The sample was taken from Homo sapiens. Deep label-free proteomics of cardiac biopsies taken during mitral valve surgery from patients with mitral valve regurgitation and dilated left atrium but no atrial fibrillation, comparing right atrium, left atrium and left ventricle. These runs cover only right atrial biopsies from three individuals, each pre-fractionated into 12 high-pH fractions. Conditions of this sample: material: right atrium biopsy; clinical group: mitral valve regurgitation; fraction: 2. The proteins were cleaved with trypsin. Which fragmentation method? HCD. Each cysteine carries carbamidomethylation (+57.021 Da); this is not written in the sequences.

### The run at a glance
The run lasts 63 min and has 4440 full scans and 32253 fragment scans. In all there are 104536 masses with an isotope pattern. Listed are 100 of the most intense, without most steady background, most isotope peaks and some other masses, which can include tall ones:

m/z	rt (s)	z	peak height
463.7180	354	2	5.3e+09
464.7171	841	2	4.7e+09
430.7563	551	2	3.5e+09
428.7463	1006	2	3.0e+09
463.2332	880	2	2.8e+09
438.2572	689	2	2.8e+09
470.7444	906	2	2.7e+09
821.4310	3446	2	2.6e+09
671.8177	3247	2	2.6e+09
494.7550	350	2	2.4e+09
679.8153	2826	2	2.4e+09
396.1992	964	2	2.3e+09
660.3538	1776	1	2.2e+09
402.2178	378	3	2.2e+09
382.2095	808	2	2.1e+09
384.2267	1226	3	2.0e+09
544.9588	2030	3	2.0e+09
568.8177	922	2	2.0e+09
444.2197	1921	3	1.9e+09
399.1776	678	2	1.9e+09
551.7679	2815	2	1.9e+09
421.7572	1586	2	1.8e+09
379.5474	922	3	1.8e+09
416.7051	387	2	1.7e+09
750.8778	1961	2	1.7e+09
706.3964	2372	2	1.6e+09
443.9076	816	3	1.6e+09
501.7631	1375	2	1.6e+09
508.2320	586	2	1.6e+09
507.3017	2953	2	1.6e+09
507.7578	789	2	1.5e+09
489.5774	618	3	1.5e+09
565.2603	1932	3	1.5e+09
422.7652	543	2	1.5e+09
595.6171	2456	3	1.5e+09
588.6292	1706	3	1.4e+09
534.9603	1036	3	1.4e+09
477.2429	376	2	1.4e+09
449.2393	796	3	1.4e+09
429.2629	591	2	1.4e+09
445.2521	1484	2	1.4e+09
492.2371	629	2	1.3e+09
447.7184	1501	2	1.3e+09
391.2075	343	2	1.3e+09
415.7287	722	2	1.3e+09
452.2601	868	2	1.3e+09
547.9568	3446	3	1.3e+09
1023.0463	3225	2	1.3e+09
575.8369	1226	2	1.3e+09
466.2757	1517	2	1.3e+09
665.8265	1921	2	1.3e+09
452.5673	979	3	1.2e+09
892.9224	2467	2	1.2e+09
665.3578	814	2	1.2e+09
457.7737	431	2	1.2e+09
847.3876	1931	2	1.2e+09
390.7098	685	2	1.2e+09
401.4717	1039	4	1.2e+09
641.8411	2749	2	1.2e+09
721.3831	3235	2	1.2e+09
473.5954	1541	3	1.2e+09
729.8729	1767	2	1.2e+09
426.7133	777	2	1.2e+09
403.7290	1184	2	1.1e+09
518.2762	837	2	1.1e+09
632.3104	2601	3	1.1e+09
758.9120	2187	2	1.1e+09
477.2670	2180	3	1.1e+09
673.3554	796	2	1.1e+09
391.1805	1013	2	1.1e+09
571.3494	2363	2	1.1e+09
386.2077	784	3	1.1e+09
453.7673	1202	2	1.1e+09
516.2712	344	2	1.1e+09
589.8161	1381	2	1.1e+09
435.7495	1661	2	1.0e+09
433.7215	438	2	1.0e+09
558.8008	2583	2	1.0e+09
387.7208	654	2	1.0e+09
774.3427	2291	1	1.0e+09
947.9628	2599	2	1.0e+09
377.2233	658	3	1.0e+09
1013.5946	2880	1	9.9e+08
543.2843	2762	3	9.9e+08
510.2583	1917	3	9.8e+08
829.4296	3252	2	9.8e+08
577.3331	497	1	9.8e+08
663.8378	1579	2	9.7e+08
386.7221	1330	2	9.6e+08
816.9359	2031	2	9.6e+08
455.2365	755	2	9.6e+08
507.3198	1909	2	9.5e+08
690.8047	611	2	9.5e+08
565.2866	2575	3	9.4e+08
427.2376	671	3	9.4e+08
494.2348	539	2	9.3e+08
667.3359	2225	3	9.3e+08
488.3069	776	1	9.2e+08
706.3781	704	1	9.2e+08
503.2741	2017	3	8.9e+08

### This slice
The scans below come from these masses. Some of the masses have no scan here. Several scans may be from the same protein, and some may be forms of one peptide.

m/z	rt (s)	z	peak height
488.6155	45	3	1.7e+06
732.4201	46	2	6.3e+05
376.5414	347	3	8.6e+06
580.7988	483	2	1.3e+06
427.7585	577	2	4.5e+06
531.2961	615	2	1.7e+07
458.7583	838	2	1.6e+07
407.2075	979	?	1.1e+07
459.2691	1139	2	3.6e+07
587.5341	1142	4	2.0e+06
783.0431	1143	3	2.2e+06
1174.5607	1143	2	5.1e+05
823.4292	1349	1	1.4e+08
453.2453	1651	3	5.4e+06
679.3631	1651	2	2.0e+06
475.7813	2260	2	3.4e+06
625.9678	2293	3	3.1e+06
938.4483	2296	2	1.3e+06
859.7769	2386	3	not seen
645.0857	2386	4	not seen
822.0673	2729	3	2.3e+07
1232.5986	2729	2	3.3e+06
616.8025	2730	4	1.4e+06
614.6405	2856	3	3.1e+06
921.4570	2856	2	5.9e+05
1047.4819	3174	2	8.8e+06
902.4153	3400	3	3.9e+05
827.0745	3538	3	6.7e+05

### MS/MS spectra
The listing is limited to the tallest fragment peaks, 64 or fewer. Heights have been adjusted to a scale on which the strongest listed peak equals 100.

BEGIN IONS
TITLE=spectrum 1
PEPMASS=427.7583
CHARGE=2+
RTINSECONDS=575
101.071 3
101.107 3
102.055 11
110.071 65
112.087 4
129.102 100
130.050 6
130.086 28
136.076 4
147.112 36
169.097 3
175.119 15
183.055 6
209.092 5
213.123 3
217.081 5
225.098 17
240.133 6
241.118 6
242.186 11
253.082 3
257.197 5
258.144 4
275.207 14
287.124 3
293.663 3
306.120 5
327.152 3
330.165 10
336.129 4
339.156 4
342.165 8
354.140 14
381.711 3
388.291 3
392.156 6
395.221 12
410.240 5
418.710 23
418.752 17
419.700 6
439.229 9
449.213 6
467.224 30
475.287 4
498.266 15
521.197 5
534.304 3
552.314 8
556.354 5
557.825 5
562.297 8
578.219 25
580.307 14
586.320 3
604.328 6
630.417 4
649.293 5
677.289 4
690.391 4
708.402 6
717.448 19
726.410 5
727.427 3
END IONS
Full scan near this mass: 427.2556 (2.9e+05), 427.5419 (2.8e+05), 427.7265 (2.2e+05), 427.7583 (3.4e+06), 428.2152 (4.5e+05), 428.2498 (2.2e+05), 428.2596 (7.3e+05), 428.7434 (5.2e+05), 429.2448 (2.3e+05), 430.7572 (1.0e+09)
Ions assigned:
- y1-H2O, 129.102
- H immonium, 110.071
- y1, 147.112
- b4, 467.224
- y1-NH3, 130.086
- y6, 717.448
- precursor-H2O++, 418.752
- b2, 225.098
- y2, 275.207
- b3, 354.140
- b5, 580.307
- E immonium, 102.055
- internal-LK, 242.186
- internal-SEI, 330.165
- a4, 439.229
- b5-H2O, 562.297
- a5, 552.314
- b4-H2O, 449.213
- b6, 708.402
- y2-H2O, 257.197
- internal-SE, 217.081
- y5, 630.417
- b6-H2O, 690.391
- b3-H2O, 336.129
- K immonium, 101.107
- y3, 388.291
Peptide matches:
1. HSEILKK (99%)
From: Glycogen phosphorylase, muscle form (PYGM, P11217)

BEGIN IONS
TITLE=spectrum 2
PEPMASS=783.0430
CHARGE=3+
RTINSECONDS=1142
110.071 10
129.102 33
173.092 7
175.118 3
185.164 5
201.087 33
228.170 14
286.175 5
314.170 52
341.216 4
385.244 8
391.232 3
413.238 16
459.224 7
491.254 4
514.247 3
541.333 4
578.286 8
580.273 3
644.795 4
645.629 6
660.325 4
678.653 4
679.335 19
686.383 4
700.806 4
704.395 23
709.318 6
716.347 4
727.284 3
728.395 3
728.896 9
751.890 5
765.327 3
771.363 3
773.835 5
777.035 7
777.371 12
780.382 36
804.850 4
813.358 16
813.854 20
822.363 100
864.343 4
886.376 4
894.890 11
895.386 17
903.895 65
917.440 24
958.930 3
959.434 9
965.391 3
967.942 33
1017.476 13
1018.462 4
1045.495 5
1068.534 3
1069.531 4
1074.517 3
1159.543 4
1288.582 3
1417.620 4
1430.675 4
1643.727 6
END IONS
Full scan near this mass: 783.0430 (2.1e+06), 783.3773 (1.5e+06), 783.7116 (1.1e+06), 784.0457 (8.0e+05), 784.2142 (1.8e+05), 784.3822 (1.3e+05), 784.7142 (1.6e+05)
Ions assigned:
- y14++, 822.363
- y15++, 903.895
- b3, 314.170
- y7, 780.382
- y16++, 967.942
- b2, 201.087
- y8, 917.440
- b6, 704.395
- y14-NH3++, 813.854
- y6, 679.335
- y15-NH3++, 895.386
- b4, 413.238
- y14-H2O++, 813.358
- internal-VK, 228.170
- y17++, 1017.476
- precursor-NH3+++, 777.371
- y15-H2O++, 894.890
- H immonium, 110.071
- y16-NH3++, 959.434
- y5, 578.286
- a4, 385.244
- precursor-H2O+++, 777.035
- a2, 173.092
- y8++, 459.224
- y12++, 709.318
- y14, 1643.727
- a3, 286.175
- y9, 1045.495
- y13++, 773.835
- b12, 1430.675
- y12-NH3++, 700.806
- y10, 1159.543
- y4, 491.254
- y18+++, 716.347
- b5, 541.333
- y11++, 644.795
- b6-H2O, 686.383
- y17+++, 678.653
- y12, 1417.620
- y1, 175.118
- internal-PEEENQ, 727.284
- y10++, 580.273
- y9-H2O++, 514.247
- y16-H2O++, 958.930
- y11, 1288.582
- y13-NH3++, 765.327
- internal-VKY, 391.232
Peptide matches:
1. AEIVKYPEEENQHTTSTQSR (99%)
From: Isoform L of Ras-related protein Rab-28 (RAB28, P51157-2)

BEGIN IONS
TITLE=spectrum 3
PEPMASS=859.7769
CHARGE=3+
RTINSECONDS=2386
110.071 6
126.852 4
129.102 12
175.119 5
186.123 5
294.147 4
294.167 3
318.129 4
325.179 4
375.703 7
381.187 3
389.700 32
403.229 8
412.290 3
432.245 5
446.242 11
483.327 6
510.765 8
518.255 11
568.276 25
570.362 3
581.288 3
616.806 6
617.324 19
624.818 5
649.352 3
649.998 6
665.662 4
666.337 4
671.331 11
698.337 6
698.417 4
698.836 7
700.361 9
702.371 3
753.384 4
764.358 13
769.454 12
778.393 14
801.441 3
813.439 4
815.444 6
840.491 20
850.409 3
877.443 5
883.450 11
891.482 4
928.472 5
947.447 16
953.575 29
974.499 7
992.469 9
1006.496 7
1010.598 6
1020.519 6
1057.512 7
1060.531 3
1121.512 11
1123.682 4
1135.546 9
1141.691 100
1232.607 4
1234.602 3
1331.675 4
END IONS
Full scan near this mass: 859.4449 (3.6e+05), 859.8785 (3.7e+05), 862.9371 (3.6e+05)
Ions assigned:
- y8, 947.447
- y1-H2O, 129.102
- y8-CH4SO, 883.450
- H immonium, 110.071
- b11++, 616.806
- b15++, 815.444
- b11, 1232.607
- b12, 1331.675
- y2, 294.147
- b12++, 666.337
- b10++, 581.288
- y9, 1060.531
Peptide matches:
1. KVYFHTDAAQAVGKIPLDVNDM(ox)K isolated at M+1 (90%)
From: Cysteine desulfurase (NFS1, Q9Y697)

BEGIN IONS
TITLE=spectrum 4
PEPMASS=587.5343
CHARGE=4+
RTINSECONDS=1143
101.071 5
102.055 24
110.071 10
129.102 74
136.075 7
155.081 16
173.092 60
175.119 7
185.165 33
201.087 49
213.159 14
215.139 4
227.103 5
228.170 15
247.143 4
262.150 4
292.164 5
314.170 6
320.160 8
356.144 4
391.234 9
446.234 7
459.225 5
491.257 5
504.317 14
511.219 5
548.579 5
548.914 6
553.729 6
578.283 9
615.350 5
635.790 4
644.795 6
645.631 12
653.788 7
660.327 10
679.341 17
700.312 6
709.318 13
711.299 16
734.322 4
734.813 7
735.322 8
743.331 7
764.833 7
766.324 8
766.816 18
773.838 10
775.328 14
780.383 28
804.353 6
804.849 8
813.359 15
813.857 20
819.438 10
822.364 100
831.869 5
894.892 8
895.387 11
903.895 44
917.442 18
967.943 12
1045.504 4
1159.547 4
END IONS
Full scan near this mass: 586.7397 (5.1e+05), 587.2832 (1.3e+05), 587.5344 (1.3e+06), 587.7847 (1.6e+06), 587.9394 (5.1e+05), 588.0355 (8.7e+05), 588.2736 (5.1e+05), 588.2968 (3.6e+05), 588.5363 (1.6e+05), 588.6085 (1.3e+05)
Same neutral mass as scan 2, in a different charge state and at about the same time. Recurring here: scan 2's y9, y10, y11++, y12++, y13++, y14++, y15++ and y16++.
Ions assigned:
- y14++, 822.364
- a2, 173.092
- b2, 201.087
- y15++, 903.895
- internal-IV-CO, 185.165
- y7, 780.383
- E immonium, 102.055
- y14-NH3++, 813.857
- y8, 917.442
- y6, 679.341
- y14-H2O++, 813.359
- internal-VK, 228.170
- internal-IVKY, 504.317
- internal-IV, 213.159
- y12++, 709.318
- y16++, 967.943
- y16+++, 645.631
- y15-NH3++, 895.387
- H immonium, 110.071
- y13++, 773.838
- y5, 578.283
- internal-VKY, 391.234
- y15-H2O++, 894.892
- Y immonium, 136.075
- y13-H2O++, 764.833
- y1, 175.119
- y11++, 644.795
- b3, 314.170
- y14+++ 13C, 548.914
- y12-H2O++, 700.312
- Q immonium, 101.071
- y14+++, 548.579
- internal-KY, 292.164
- y4, 491.257
- internal-PE, 227.103
- y8++, 459.225
- y9, 1045.504
- y2, 262.150
- y10, 1159.547
- internal-PEE, 356.144
- y11-H2O++, 635.790
Peptide matches:
1. AEIVKYPEEENQHTTSTQSR (99%)
From: Isoform L of Ras-related protein Rab-28 (RAB28, P51157-2)

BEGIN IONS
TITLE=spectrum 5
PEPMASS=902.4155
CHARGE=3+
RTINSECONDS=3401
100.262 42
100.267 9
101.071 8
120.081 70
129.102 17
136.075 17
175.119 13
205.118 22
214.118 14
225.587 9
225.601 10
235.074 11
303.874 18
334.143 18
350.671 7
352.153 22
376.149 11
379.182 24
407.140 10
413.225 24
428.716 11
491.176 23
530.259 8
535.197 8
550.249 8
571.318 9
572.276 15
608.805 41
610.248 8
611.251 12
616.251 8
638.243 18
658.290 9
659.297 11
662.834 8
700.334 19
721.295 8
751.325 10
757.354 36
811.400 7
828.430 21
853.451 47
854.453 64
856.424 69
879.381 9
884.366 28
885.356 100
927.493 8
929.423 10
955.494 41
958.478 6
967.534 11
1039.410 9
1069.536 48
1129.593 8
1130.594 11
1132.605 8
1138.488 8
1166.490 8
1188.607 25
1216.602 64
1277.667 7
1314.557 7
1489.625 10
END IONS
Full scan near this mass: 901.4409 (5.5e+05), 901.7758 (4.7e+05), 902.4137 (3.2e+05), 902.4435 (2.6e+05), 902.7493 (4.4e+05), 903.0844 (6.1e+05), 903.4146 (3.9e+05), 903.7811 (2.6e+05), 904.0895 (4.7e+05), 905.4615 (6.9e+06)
Ions assigned:
- F immonium, 120.081
- b8, 856.424
- b11, 1216.602
- b10, 1069.536
- b11++, 608.805
- b9, 955.494
- b7, 757.354
- a11, 1188.607
- b7++, 379.182
- internal-PYDD, 491.176
- y2, 205.118
- y3, 352.153
- a8, 828.430
- b6, 700.334
- internal-PYDDF, 638.243
- y3-H2O, 334.143
- Y immonium, 136.075
- b5, 572.276
- internal-VN, 214.118
- y5, 611.251
- b8++, 428.716
- internal-M(ox)S, 235.074
- internal-PYD, 376.149
- internal-PYDDFI, 751.325
- internal-CVM(ox), 407.140
- y12, 1489.625
- a9, 927.493
- y6-H2O, 721.295
- Q immonium, 101.071
- internal-QCVM(ox), 535.197
- b6++, 350.671
Peptide matches:
1. RDTAQQGVVNFPYDDFIQCVM(ox)SV (90%)
From: Sorcin (SRI, P30626)
Another precursor seems to contribute: CLGNGNPPPEEFLFYLPGQPEGIR [z=3] - y1 175.119, y5 571.318, b6 616.251, y8 853.451, y10 1129.593

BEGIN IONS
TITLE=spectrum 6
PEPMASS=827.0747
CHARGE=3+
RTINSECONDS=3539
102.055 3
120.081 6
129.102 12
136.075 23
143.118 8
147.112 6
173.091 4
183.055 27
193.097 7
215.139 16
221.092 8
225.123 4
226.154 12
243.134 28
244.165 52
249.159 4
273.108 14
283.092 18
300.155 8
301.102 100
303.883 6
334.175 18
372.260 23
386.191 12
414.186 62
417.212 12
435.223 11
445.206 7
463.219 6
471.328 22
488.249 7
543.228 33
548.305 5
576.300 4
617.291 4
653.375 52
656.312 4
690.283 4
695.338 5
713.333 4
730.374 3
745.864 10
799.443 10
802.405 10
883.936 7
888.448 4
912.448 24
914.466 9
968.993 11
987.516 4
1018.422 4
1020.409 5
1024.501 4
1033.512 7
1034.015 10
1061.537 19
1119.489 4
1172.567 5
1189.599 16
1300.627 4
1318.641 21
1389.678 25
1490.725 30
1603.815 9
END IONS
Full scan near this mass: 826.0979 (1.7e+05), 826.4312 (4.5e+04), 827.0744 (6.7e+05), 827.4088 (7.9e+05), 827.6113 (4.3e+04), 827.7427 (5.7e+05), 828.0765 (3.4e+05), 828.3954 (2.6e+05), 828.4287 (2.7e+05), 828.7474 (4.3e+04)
Ions assigned: no assignments
Peptide matches: unidentified

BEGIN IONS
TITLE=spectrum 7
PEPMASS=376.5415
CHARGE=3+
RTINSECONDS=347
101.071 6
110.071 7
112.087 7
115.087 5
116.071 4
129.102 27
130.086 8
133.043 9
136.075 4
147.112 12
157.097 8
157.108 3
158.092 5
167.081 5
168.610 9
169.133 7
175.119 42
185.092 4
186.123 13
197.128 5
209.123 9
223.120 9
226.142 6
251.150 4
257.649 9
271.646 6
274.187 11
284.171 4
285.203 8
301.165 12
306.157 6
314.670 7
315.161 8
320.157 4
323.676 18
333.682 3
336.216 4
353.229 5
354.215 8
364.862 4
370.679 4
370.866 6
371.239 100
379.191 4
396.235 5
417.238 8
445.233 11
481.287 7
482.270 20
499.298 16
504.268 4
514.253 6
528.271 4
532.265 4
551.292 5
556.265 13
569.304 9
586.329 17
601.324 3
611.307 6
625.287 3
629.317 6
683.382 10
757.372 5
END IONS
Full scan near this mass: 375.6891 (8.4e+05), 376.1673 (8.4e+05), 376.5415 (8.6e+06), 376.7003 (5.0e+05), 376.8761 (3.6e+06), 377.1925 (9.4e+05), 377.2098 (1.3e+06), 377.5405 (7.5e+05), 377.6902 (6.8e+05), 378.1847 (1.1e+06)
Ions assigned:
- y3, 371.239
- y1, 175.119
- y4-NH3, 482.270
- y5, 586.329
- y4, 499.298
- y3++, 186.123
- b3, 445.233
- y2, 274.187
- y6, 683.382
- C(cam) immonium, 133.043
- b3++, 223.120
- y5-NH3, 569.304
- internal-PS-CO, 157.097
- a3, 417.238
- b2, 285.203
- b5++, 315.161
- y3-NH3, 354.215
- R-NH3 immonium, 112.087
- y4-H2O, 481.287
- internal-PV-CO, 169.133
- precursor-NH3+++, 370.866
- b5-H2O, 611.307
- b4++, 271.646
- Q immonium, 101.071
- b5-H2O++, 306.157
- b5, 629.317
- b6, 757.372
- internal-PS-H2O, 167.081
- y1-NH3, 158.092
- internal-PV, 197.128
- y3-H2O, 353.229
- b6-NH3++, 370.679
- internal-PS, 185.092
- b6++, 379.191
- y6-NH3++, 333.682
- a5, 601.324
- y1-H2O, 157.108
Peptide matches:
1. RKCPSQPVR (99%)
From: Procollagen C-endopeptidase enhancer 1 (PCOLCE, Q15113)

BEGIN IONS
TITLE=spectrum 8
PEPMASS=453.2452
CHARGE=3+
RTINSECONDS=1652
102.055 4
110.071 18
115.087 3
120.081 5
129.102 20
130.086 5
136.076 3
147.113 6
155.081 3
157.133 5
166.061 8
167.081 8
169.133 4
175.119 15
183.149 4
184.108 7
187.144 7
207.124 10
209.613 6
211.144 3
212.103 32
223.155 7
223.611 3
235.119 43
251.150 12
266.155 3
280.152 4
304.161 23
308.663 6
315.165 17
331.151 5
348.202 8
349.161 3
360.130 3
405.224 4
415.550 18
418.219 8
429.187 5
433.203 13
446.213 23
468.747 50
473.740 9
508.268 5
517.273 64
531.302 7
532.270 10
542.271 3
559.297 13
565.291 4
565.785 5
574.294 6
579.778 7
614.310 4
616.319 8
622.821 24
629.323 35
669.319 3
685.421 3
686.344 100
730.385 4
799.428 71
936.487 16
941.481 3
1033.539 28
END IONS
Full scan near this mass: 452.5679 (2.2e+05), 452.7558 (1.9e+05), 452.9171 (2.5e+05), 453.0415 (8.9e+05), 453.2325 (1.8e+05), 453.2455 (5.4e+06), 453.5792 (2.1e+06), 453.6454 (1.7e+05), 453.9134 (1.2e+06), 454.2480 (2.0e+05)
Ions assigned:
- y6, 686.344
- y7, 799.428
- y9++, 517.273
- y8++, 468.747
- internal-PH, 235.119
- y5, 629.323
- internal-PN, 212.103
- y9, 1033.539
- y11++, 622.821
- internal-PNPH, 446.213
- y2, 304.161
- y11+++, 415.550
- H immonium, 110.071
- y5++, 315.165
- y8, 936.487
- y1, 175.119
- y3, 433.203
- b5, 559.297
- internal-HL, 251.150
- y4, 532.270
- internal-PH-CO, 207.124
- internal-PHL, 348.202
- internal-PNPHLG, 616.319
- internal-PN-CO, 184.108
- internal-HL-CO, 223.155
- a5, 531.302
- y10++, 574.294
- y10-NH3++, 565.785
- y9-H2O++, 508.268
- b5++, 280.152
- y10-H2O++, 565.291
- a2, 183.149
- E immonium, 102.055
- y11-NH3++, 614.310
- internal-PHLG, 405.224
- y6-NH3, 669.319
- internal-NPH, 349.161
- b5-NH3, 542.271
- internal-GP, 155.081
- b2, 211.144
Peptide matches:
1. IPNPHLGPVEER (99%)
From: Dysferlin (DYSF, O75923)

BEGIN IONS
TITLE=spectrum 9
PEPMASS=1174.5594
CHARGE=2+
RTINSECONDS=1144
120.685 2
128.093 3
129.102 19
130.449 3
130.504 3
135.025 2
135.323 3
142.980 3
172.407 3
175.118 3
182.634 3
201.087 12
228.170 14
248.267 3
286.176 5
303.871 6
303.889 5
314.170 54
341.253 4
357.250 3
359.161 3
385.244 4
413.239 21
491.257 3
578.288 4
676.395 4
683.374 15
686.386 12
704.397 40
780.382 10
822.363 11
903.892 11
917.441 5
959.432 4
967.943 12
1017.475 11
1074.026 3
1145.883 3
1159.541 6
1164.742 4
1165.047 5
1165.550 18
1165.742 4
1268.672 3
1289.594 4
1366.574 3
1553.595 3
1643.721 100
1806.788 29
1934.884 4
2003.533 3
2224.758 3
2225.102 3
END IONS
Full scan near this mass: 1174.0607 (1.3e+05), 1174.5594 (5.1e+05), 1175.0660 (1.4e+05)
Ions assigned:
- y14, 1643.721
- b3, 314.170
- b6, 704.397
- y15, 1806.788
- b4, 413.239
- precursor-NH3++, 1165.550
- internal-VK, 228.170
- b6-H2O, 686.386
- y16++, 967.943
- b2, 201.087
- y17++, 1017.475
- y15++, 903.892
- y14++, 822.363
- y7, 780.382
- y10, 1159.541
- precursor-H2O++, 1165.047
- y8, 917.441
- a3, 286.176
- a4, 385.244
- y16, 1934.884
- y5, 578.288
- internal-IVK, 341.253
- y16-NH3++, 959.432
- y18++, 1074.026
- y4, 491.257
- y1, 175.118
Peptide matches:
1. AEIVKYPEEENQHTTSTQSR isolated at M+1 (99%)
From: Isoform L of Ras-related protein Rab-28 (RAB28, P51157-2)

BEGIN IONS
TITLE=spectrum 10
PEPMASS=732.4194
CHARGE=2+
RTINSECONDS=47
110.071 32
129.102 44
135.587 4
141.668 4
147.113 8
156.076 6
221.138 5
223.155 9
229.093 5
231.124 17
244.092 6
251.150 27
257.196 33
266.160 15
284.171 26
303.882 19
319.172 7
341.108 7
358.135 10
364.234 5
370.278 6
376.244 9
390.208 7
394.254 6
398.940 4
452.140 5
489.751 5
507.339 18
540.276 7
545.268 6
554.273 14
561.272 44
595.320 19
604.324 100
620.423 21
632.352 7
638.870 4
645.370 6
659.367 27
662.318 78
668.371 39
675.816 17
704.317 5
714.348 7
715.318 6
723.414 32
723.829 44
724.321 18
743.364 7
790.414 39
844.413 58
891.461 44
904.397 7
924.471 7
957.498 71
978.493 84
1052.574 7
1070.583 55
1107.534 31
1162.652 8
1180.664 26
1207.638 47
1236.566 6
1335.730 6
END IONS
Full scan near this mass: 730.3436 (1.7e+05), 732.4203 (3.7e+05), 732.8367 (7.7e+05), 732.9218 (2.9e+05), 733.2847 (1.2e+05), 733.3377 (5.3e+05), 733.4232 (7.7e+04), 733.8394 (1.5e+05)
Ions assigned:
- y10++, 604.324
- y8, 957.498
- y7, 844.413
- y9, 1070.583
- y10, 1207.638
- y1-H2O, 129.102
- y11++, 668.371
- b2, 257.196
- H immonium, 110.071
- precursor-H2O++, 723.414
- internal-HL, 251.150
- b11++, 659.367
- y2, 284.171
- b10, 1180.664
- b5, 620.423
- y10-H2O++, 595.320
- b4, 507.339
- y2-H2O, 266.160
- b3-H2O, 376.244
- internal-HL-CO, 223.155
- b10-H2O, 1162.652
- y1, 147.113
- y6, 743.364
- y9-H2O, 1052.574
- b3, 394.254
- y11, 1335.730
- internal-HLI, 364.234
Peptide matches:
1. KKHLITTQTEHK (99%)
From: Cysteine desulfurase (NFS1, Q9Y697)

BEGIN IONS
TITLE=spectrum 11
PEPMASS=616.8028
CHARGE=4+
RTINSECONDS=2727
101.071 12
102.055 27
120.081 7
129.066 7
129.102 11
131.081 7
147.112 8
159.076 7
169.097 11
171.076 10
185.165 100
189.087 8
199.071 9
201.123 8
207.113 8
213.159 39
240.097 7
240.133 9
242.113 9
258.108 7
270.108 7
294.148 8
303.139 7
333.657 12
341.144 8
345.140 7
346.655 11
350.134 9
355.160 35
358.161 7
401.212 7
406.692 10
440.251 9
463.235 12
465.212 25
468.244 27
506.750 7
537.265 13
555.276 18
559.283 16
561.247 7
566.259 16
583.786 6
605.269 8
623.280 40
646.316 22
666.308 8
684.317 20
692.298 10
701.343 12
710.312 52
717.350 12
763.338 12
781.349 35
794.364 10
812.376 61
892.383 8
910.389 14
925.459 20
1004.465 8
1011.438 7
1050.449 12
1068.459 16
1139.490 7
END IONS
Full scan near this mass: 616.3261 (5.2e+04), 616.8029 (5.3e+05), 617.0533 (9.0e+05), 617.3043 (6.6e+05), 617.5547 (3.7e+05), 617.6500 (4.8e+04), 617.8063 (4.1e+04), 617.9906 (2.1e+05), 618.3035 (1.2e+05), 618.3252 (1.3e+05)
Ions assigned:
- a2, 185.165
- y7, 710.312
- y6, 623.280
- b2, 213.159
- y8, 781.349
- internal-PAAD, 355.160
- internal-PAADL, 468.244
- E immonium, 102.055
- y4, 465.212
- y7-CH4SO, 646.316
- internal-PAADLS, 555.276
- y6-CH4SO, 559.283
- y11, 1068.459
- y5, 566.259
- y9, 910.389
- y11-H2O, 1050.449
- Q immonium, 101.071
- y8-CH4SO, 717.350
- y8-H2O, 763.338
- y1-H2O, 129.102
- y7-H2O++, 346.655
- internal-PA, 169.097
- internal-ST-H2O, 171.076
- y7-H2O, 692.298
- internal-PAA, 240.133
- y1, 147.112
- y2, 294.148
- internal-ST, 189.087
- y11-CH4SO, 1004.465
- y6-H2O, 605.269
- y9-H2O, 892.383
- internal-LS, 201.123
- y6-H2O++, 303.139
- y12-H2O++, 561.247
- internal-GT, 159.076
- internal-GT-CO, 131.081
- internal-EQ, 258.108
- internal-EQ-H2O, 240.097
- internal-SEQ, 345.140
- y10, 1011.438
- y4-CH4SO, 401.212
- y12, 1139.490
- internal-AG, 129.066
Peptide matches:
1. VIPAADLSEQISTAGTEASGTGNM(ox)K (99%)
From: Glycogen phosphorylase, muscle form (PYGM, P11217)

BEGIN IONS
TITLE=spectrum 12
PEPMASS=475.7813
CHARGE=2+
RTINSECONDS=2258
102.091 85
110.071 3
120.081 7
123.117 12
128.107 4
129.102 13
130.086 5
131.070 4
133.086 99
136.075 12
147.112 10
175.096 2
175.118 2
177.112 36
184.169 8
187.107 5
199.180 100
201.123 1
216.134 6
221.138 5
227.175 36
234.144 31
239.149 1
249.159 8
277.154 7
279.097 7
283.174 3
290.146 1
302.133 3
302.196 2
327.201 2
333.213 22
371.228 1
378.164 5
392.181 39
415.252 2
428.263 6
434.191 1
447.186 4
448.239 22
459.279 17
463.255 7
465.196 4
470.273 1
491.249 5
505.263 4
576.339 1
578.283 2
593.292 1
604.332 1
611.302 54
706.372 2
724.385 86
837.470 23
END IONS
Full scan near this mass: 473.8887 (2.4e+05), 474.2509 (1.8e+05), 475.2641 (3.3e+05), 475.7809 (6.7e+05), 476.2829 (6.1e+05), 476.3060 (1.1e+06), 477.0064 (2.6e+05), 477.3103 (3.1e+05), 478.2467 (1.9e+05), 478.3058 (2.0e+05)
Ions assigned:
- a2, 199.180
- y6, 724.385
- y5, 611.302
- b2, 227.175
- y7, 837.470
- y1-H2O, 129.102
- Y immonium, 136.075
- y1, 147.112
- y1-NH3, 130.086
- internal-DSYV, 465.196
- y6-H2O, 706.372
- y5-H2O, 593.292
Peptide matches:
1. LLLDSYVK (75%)
2. another sequence or form (25%)
From: Serine/threonine-protein kinase PAK 6 (PAK6, Q9NQU5), if the peptide is right

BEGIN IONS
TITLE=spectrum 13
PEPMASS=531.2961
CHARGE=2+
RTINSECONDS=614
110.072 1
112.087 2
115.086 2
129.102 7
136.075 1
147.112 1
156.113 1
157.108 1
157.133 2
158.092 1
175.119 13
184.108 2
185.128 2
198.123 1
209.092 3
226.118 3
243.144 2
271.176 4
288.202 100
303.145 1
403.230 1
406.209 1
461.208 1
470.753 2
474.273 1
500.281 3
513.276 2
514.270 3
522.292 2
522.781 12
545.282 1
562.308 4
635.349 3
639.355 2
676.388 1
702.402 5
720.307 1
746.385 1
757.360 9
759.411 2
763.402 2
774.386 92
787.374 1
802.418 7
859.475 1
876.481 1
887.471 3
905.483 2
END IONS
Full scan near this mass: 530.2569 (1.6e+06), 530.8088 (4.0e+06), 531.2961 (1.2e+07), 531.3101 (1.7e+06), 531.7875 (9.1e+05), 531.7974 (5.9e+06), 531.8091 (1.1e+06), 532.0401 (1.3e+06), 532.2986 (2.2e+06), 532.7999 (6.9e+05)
Ions assigned:
- y2, 288.202
- b6, 774.386
- y1, 175.119
- precursor-NH3++, 522.781
- b6-NH3, 757.360
- y6-NH3, 802.418
- b4, 562.308
- y2-NH3, 271.176
- y4, 500.281
- b7, 887.471
- b2-NH3, 226.118
- y5-NH3, 639.355
- precursor-H2O++, 522.292
- b2, 243.144
- R-NH3 immonium, 112.087
- b4-NH3, 545.282
- b3, 406.209
- y1-NH3, 158.092
- a7, 859.475
- y3, 403.230
- y7++, 474.273
- y1-H2O, 157.108
- Y immonium, 136.075
Peptide matches:
1. NKYRPDLR (99%)
From: Large ribosomal subunit protein eL28 (RPL28, P46779)

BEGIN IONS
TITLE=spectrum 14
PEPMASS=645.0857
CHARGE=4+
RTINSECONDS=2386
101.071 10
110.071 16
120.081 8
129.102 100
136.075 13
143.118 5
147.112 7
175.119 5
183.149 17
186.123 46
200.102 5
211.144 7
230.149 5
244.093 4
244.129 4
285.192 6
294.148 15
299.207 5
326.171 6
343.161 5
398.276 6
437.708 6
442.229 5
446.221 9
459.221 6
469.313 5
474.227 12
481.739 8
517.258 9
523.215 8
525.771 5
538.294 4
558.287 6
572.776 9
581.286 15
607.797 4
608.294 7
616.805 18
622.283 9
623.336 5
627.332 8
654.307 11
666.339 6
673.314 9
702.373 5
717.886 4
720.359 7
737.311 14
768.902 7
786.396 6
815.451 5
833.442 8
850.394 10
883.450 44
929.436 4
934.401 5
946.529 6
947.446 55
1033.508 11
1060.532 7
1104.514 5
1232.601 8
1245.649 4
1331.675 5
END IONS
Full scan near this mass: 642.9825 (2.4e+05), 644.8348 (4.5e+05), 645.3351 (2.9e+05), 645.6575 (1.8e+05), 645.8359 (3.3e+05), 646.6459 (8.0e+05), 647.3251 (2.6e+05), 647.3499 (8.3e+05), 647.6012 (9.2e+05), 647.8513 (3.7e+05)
Ions assigned:
- y1-H2O, 129.102
- y8, 947.446
- internal-GK, 186.123
- y8-CH4SO, 883.450
- b11++, 616.805
- H immonium, 110.071
- y2, 294.148
- b10++, 581.286
- y6, 737.311
- Y immonium, 136.075
- y8++, 474.227
- internal-PLDVND, 654.307
- b9, 1033.508
- y7, 850.394
- Q immonium, 101.071
- b9++, 517.258
- b7++, 446.221
- b10-NH3++, 572.776
- y5, 622.283
- y6-CH4SO, 673.314
- F immonium, 120.081
- y4, 523.215
- b8++, 481.739
- b11, 1232.601
- b2-NH3, 211.144
- b11-NH3++, 608.294
- y1, 147.112
- y9, 1060.532
- y4-CH4SO, 459.221
- y7-CH4SO, 786.396
- internal-VGK, 285.192
- b12++, 666.339
- y5-CH4SO, 558.287
- internal-PLD, 326.171
- internal-VGKI, 398.276
- b7-NH3++, 437.708
- y2-CH4SO, 230.149
- y8-CH4SO++, 442.229
- b12, 1331.675
- internal-GKI, 299.207
- internal-AQ, 200.102
- b11-H2O++, 607.797
- y8-H2O, 929.436
- y11, 1245.649
Peptide matches:
1. KVYFHTDAAQAVGKIPLDVNDM(ox)K isolated at M+1 (99%)
From: Cysteine desulfurase (NFS1, Q9Y697)

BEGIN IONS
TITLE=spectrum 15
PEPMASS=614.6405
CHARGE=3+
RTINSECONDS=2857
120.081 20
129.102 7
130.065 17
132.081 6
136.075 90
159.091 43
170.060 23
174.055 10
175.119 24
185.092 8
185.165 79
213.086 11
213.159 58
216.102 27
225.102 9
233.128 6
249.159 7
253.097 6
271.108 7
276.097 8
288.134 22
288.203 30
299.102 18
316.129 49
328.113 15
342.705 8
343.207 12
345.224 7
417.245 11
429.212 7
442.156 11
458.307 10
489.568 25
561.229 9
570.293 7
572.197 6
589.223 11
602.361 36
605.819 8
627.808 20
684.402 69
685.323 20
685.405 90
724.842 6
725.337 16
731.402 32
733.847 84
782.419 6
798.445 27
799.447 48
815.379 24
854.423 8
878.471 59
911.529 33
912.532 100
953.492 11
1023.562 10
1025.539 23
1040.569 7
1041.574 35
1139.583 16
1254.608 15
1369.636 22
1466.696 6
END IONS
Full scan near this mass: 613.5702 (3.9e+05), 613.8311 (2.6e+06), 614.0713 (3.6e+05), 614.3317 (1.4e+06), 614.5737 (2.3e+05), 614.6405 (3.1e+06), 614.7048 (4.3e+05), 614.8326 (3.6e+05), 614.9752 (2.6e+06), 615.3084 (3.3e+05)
Ions assigned:
- Y immonium, 136.075
- y12++, 733.847
- a2, 185.165
- y7, 878.471
- b2, 213.159
- y5, 602.361
- y6, 731.402
- y2, 288.203
- y12+++, 489.568
- y1, 175.119
- y13++, 815.379
- y8, 1025.539
- y11, 1369.636
- F immonium, 120.081
- y11++, 685.323
- y10++, 627.808
- y9, 1139.583
- y12-NH3++, 725.337
- internal-PN(deam)D, 328.113
- y10, 1254.608
- internal-PN(deam)DN, 442.156
- internal-PN(deam), 213.086
- internal-PN(deam)DNF, 589.223
- y3, 417.245
- internal-PN(deam)-CO, 185.092
- y9++, 570.293
- y12, 1466.696
- y12-H2O++, 724.842
Peptide matches:
1. VLYPN(deam)DNFFEGKELR (99%)
From: Glycogen phosphorylase, muscle form (PYGM, P11217) (or a close relative)

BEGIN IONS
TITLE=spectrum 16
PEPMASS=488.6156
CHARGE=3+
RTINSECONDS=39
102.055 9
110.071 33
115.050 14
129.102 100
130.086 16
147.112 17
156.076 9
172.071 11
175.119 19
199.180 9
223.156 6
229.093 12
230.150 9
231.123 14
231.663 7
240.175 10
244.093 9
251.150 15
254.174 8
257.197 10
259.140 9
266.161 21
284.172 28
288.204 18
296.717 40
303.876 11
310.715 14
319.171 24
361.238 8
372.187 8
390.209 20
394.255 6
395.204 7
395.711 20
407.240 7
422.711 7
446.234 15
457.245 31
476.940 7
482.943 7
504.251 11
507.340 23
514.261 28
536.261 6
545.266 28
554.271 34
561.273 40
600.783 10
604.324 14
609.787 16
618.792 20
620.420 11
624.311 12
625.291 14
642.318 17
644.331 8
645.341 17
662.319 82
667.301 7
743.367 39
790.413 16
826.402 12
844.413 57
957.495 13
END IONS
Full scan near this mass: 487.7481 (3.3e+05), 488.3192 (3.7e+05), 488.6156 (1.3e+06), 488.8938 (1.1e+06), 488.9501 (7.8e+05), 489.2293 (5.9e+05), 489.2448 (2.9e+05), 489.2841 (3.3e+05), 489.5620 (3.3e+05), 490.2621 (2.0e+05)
Same neutral mass as scan 10, in a different charge state and at about the same time. The peaks in common include that scan's b4, b5, y1, y2, y6, y7, y8 and y10++.
Ions assigned:
- b2++, 129.102
- y7, 844.413
- y6, 743.367
- H immonium, 110.071
- y2, 284.172
- y4, 514.261
- b4, 507.340
- y2-H2O, 266.161
- y1, 147.112
- y5, 642.318
- y1-NH3, 130.086
- internal-HL, 251.150
- y5-NH3, 625.291
- y10++, 604.324
- b5++, 310.715
- y8, 957.495
- y5-H2O, 624.311
- y7-H2O, 826.402
- b5, 620.420
- b2, 257.197
- E immonium, 102.055
- y6++, 372.187
- b6++, 361.238
- b4++, 254.174
- y3-H2O, 395.204
- y7++, 422.711
- precursor-NH3+++, 482.943
- b3, 394.255
- internal-HL-CO, 223.156
Peptide matches:
1. KKHLITTQTEHK (99%)
From: Cysteine desulfurase (NFS1, Q9Y697)

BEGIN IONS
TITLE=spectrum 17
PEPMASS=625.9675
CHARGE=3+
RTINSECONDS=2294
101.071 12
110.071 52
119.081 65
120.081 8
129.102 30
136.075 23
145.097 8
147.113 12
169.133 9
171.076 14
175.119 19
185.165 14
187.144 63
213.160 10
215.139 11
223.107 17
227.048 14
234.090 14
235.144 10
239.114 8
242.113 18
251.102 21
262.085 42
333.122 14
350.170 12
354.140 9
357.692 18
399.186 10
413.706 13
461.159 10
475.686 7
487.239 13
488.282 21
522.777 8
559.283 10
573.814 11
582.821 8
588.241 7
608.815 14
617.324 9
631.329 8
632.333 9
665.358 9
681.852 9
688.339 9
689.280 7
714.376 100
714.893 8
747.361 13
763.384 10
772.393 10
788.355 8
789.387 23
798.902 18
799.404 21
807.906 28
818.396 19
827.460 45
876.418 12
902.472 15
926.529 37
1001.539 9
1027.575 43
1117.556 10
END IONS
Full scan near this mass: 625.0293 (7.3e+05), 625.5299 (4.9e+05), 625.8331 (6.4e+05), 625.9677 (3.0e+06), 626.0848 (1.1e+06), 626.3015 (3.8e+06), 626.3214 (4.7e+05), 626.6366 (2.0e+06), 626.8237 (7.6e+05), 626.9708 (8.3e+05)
Ions assigned:
- y6, 714.376
- H immonium, 110.071
- y7, 827.460
- y9, 1027.575
- b2, 262.085
- y8, 926.529
- y14++, 807.906
- Y immonium, 136.075
- y4, 488.282
- y14-H2O++ 13C, 799.404
- y1, 175.119
- y6++, 357.692
- y14-H2O++, 798.902
- internal-VL-CO, 185.165
- a2, 234.090
- b3, 333.122
- y10-H2O++, 573.814
- y13-H2O++, 763.384
- y13++, 772.393
- internal-VL, 213.160
- y12-H2O++, 681.852
- y5, 617.324
- internal-TN(deam)H, 354.140
- y10++, 582.821
- y11-H2O++, 631.329
- internal-HT, 239.114
- b8++, 475.686
Peptide matches:
1. TCAYTN(deam)HTVLPEALER (95%)
From: Glycogen phosphorylase, muscle form (PYGM, P11217) (or a close relative)

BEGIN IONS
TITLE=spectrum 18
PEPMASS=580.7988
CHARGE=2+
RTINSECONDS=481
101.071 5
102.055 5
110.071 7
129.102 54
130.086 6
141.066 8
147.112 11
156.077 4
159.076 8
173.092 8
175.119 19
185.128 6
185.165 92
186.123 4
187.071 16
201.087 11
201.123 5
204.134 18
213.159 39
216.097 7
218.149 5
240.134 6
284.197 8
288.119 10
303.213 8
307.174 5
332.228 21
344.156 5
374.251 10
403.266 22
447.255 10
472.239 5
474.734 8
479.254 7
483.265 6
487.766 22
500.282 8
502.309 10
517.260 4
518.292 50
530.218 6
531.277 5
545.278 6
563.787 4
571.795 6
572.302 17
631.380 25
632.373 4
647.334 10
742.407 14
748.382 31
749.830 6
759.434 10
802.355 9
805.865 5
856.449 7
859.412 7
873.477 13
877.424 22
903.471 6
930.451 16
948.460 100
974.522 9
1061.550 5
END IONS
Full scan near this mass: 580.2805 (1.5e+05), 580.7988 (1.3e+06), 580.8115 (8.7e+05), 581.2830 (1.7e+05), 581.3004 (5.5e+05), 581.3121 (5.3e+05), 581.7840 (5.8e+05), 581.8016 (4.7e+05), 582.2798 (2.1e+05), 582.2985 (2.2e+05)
Ions assigned:
- y1-H2O, 129.102
- y5, 518.292
- y6, 631.380
- y9++, 487.766
- y3, 332.228
- y2, 204.134
- b2, 187.071
- y7-NH3, 742.407
- y8, 873.477
- y1, 147.112
- y4, 447.255
- y7, 759.434
- b3, 288.119
- y9, 974.522
- y5-H2O, 500.282
- a2, 159.076
- y9-NH3++, 479.254
- y8-NH3, 856.449
- b5, 530.218
- precursor-H2O++, 571.795
- y10++, 545.278
- y1-NH3, 130.086
- internal-TNQ, 344.156
- Q immonium, 101.071
- y2-H2O, 186.123
Peptide matches:
1. ADTNQLADKGK (99%)
From: Trans-Golgi network integral membrane protein 2 (TGOLN2, O43493)

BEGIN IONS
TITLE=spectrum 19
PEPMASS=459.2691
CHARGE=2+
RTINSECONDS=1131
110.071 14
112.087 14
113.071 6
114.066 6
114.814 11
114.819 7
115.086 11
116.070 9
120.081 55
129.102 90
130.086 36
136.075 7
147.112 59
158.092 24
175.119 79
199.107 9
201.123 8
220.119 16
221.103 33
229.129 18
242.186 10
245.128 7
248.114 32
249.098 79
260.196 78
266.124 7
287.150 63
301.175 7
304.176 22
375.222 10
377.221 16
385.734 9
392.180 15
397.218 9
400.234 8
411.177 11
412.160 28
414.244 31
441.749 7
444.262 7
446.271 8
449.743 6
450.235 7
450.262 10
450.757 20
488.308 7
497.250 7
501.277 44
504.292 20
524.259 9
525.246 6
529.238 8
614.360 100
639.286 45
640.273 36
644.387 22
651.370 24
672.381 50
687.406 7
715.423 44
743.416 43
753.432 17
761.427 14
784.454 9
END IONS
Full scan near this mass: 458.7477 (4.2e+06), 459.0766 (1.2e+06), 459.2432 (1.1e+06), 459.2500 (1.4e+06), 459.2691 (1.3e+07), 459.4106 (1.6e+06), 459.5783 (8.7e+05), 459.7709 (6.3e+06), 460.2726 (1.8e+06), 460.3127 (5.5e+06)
Ions assigned:
- y6, 614.360
- y1, 175.119
- b2-NH3, 287.150
- F immonium, 120.081
- b6, 672.381
- y5, 501.277
- a7, 715.423
- b7, 743.416
- y4, 414.244
- y1-NH3, 158.092
- a6, 644.387
- b2, 304.176
- precursor-NH3++, 450.757
- b4, 504.292
- y2-NH3, 229.129
- y7-NH3, 753.432
- y7-NH3++, 377.221
- R-NH3 immonium, 112.087
- precursor-H2O++, 450.262
- y7++, 385.734
- y4-NH3, 397.218
- internal-LS, 201.123
- b3-NH3, 400.234
- b5++, 301.175
Peptide matches:
1. FRLSPAAR (99%)
From: Pyruvate dehydrogenase protein X component, mitochondrial (PDHX, O00330)

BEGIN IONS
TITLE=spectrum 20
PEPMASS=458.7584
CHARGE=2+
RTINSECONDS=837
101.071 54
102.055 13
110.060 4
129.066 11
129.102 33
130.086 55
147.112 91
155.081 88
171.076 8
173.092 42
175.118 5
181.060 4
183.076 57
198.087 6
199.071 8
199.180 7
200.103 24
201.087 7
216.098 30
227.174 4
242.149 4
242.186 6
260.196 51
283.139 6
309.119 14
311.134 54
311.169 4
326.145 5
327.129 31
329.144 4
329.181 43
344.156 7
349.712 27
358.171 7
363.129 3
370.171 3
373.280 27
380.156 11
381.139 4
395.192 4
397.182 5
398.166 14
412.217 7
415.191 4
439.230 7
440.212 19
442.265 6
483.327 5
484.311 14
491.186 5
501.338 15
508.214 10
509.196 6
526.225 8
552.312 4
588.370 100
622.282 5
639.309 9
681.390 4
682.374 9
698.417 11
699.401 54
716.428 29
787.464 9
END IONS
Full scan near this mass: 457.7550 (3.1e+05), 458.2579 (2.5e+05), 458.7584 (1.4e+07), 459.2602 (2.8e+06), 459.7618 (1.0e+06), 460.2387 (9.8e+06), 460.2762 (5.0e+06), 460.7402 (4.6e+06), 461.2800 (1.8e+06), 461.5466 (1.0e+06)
Ions assigned:
- y5, 588.370
- y1, 147.112
- b2-H2O, 183.076
- y1-NH3, 130.086
- y6-NH3, 699.401
- b3-H2O, 311.134
- Q immonium, 101.071
- y2, 260.196
- internal-SQL, 329.181
- a2, 173.092
- y1-H2O, 129.102
- internal-QS, 216.098
- y6, 716.428
- y3, 373.280
- y6-H2O++, 349.712
- internal-AQ, 200.103
- y4, 501.338
- b4-H2O, 398.166
- y4-NH3, 484.311
- a1, 102.055
- y6-H2O, 698.417
- b6-H2O, 639.309
- y7, 787.464
- b5-H2O, 526.225
- internal-QSQ, 344.156
- internal-LI-CO, 199.180
- b2, 201.087
- y2-H2O, 242.186
- internal-SQLI, 442.265
- internal-QS-H2O, 198.087
- internal-QSQ-H2O, 326.145
- y4-H2O, 483.327
- internal-LI, 227.174
- internal-QL, 242.149
- internal-AQSQ, 415.191
- b3, 329.144
- internal-SQL-H2O, 311.169
Peptide matches:
1. EAQSQLIK (99%)
From: DnaJ homolog subfamily C member 3 (DNAJC3, Q13217)

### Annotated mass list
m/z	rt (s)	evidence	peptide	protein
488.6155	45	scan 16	KKHLITTQTEHK	NFS1
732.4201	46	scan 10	KKHLITTQTEHK	NFS1
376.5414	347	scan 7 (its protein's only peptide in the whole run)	RKCPSQPVR	PCOLCE (rests on one peptide)
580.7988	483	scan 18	ADTNQLADKGK	TGOLN2
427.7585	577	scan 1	HSEILKK	PYGM
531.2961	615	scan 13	NKYRPDLR	RPL28
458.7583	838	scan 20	EAQSQLIK	DNAJC3
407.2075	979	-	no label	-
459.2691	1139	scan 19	FRLSPAAR	PDHX
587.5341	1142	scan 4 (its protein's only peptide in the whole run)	AEIVKYPEEENQHTTSTQSR	RAB28 (rests on one peptide)
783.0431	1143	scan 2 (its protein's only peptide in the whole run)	AEIVKYPEEENQHTTSTQSR	RAB28 (rests on one peptide)
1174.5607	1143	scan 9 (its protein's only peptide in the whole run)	AEIVKYPEEENQHTTSTQSR isolated at M+1	RAB28 (rests on one peptide)
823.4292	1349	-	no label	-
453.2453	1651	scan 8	IPNPHLGPVEER	DYSF
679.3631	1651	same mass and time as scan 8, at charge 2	IPNPHLGPVEER	DYSF
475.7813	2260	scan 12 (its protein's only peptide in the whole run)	LLLDSYVK (uncertain)	PAK6, if the peptide is right (rests on one peptide)
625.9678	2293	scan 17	TCAYTN(deam)HTVLPEALER	PYGM (or a close relative)
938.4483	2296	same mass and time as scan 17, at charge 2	TCAYTN(deam)HTVLPEALER	PYGM (or a close relative)
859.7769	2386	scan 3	KVYFHTDAAQAVGKIPLDVNDM(ox)K isolated at M+1	NFS1
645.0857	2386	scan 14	KVYFHTDAAQAVGKIPLDVNDM(ox)K isolated at M+1	NFS1
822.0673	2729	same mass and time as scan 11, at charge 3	VIPAADLSEQISTAGTEASGTGNM(ox)K	PYGM
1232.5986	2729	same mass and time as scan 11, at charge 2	VIPAADLSEQISTAGTEASGTGNM(ox)K	PYGM
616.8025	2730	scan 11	VIPAADLSEQISTAGTEASGTGNM(ox)K	PYGM
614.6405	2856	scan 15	VLYPN(deam)DNFFEGKELR	PYGM (or a close relative)
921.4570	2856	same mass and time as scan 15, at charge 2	VLYPN(deam)DNFFEGKELR	PYGM (or a close relative)
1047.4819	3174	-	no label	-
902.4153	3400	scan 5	RDTAQQGVVNFPYDDFIQCVM(ox)SV	SRI
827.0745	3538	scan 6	no label	-

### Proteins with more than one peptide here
- Scans 1, 11, 15 and 17: 4 peptides of Glycogen phosphorylase, muscle form (PYGM, P11217). These scans cover residues 279-293, 372-387, 460-466 and 657-681 of its 842 residues. 2 of the peptides could also come from a close relative.
- Scans 3, 10, 14 and 16: 2 peptides of Cysteine desulfurase (NFS1, Q9Y697). These scans cover residues 146-157 and 226-248 of its 457 residues.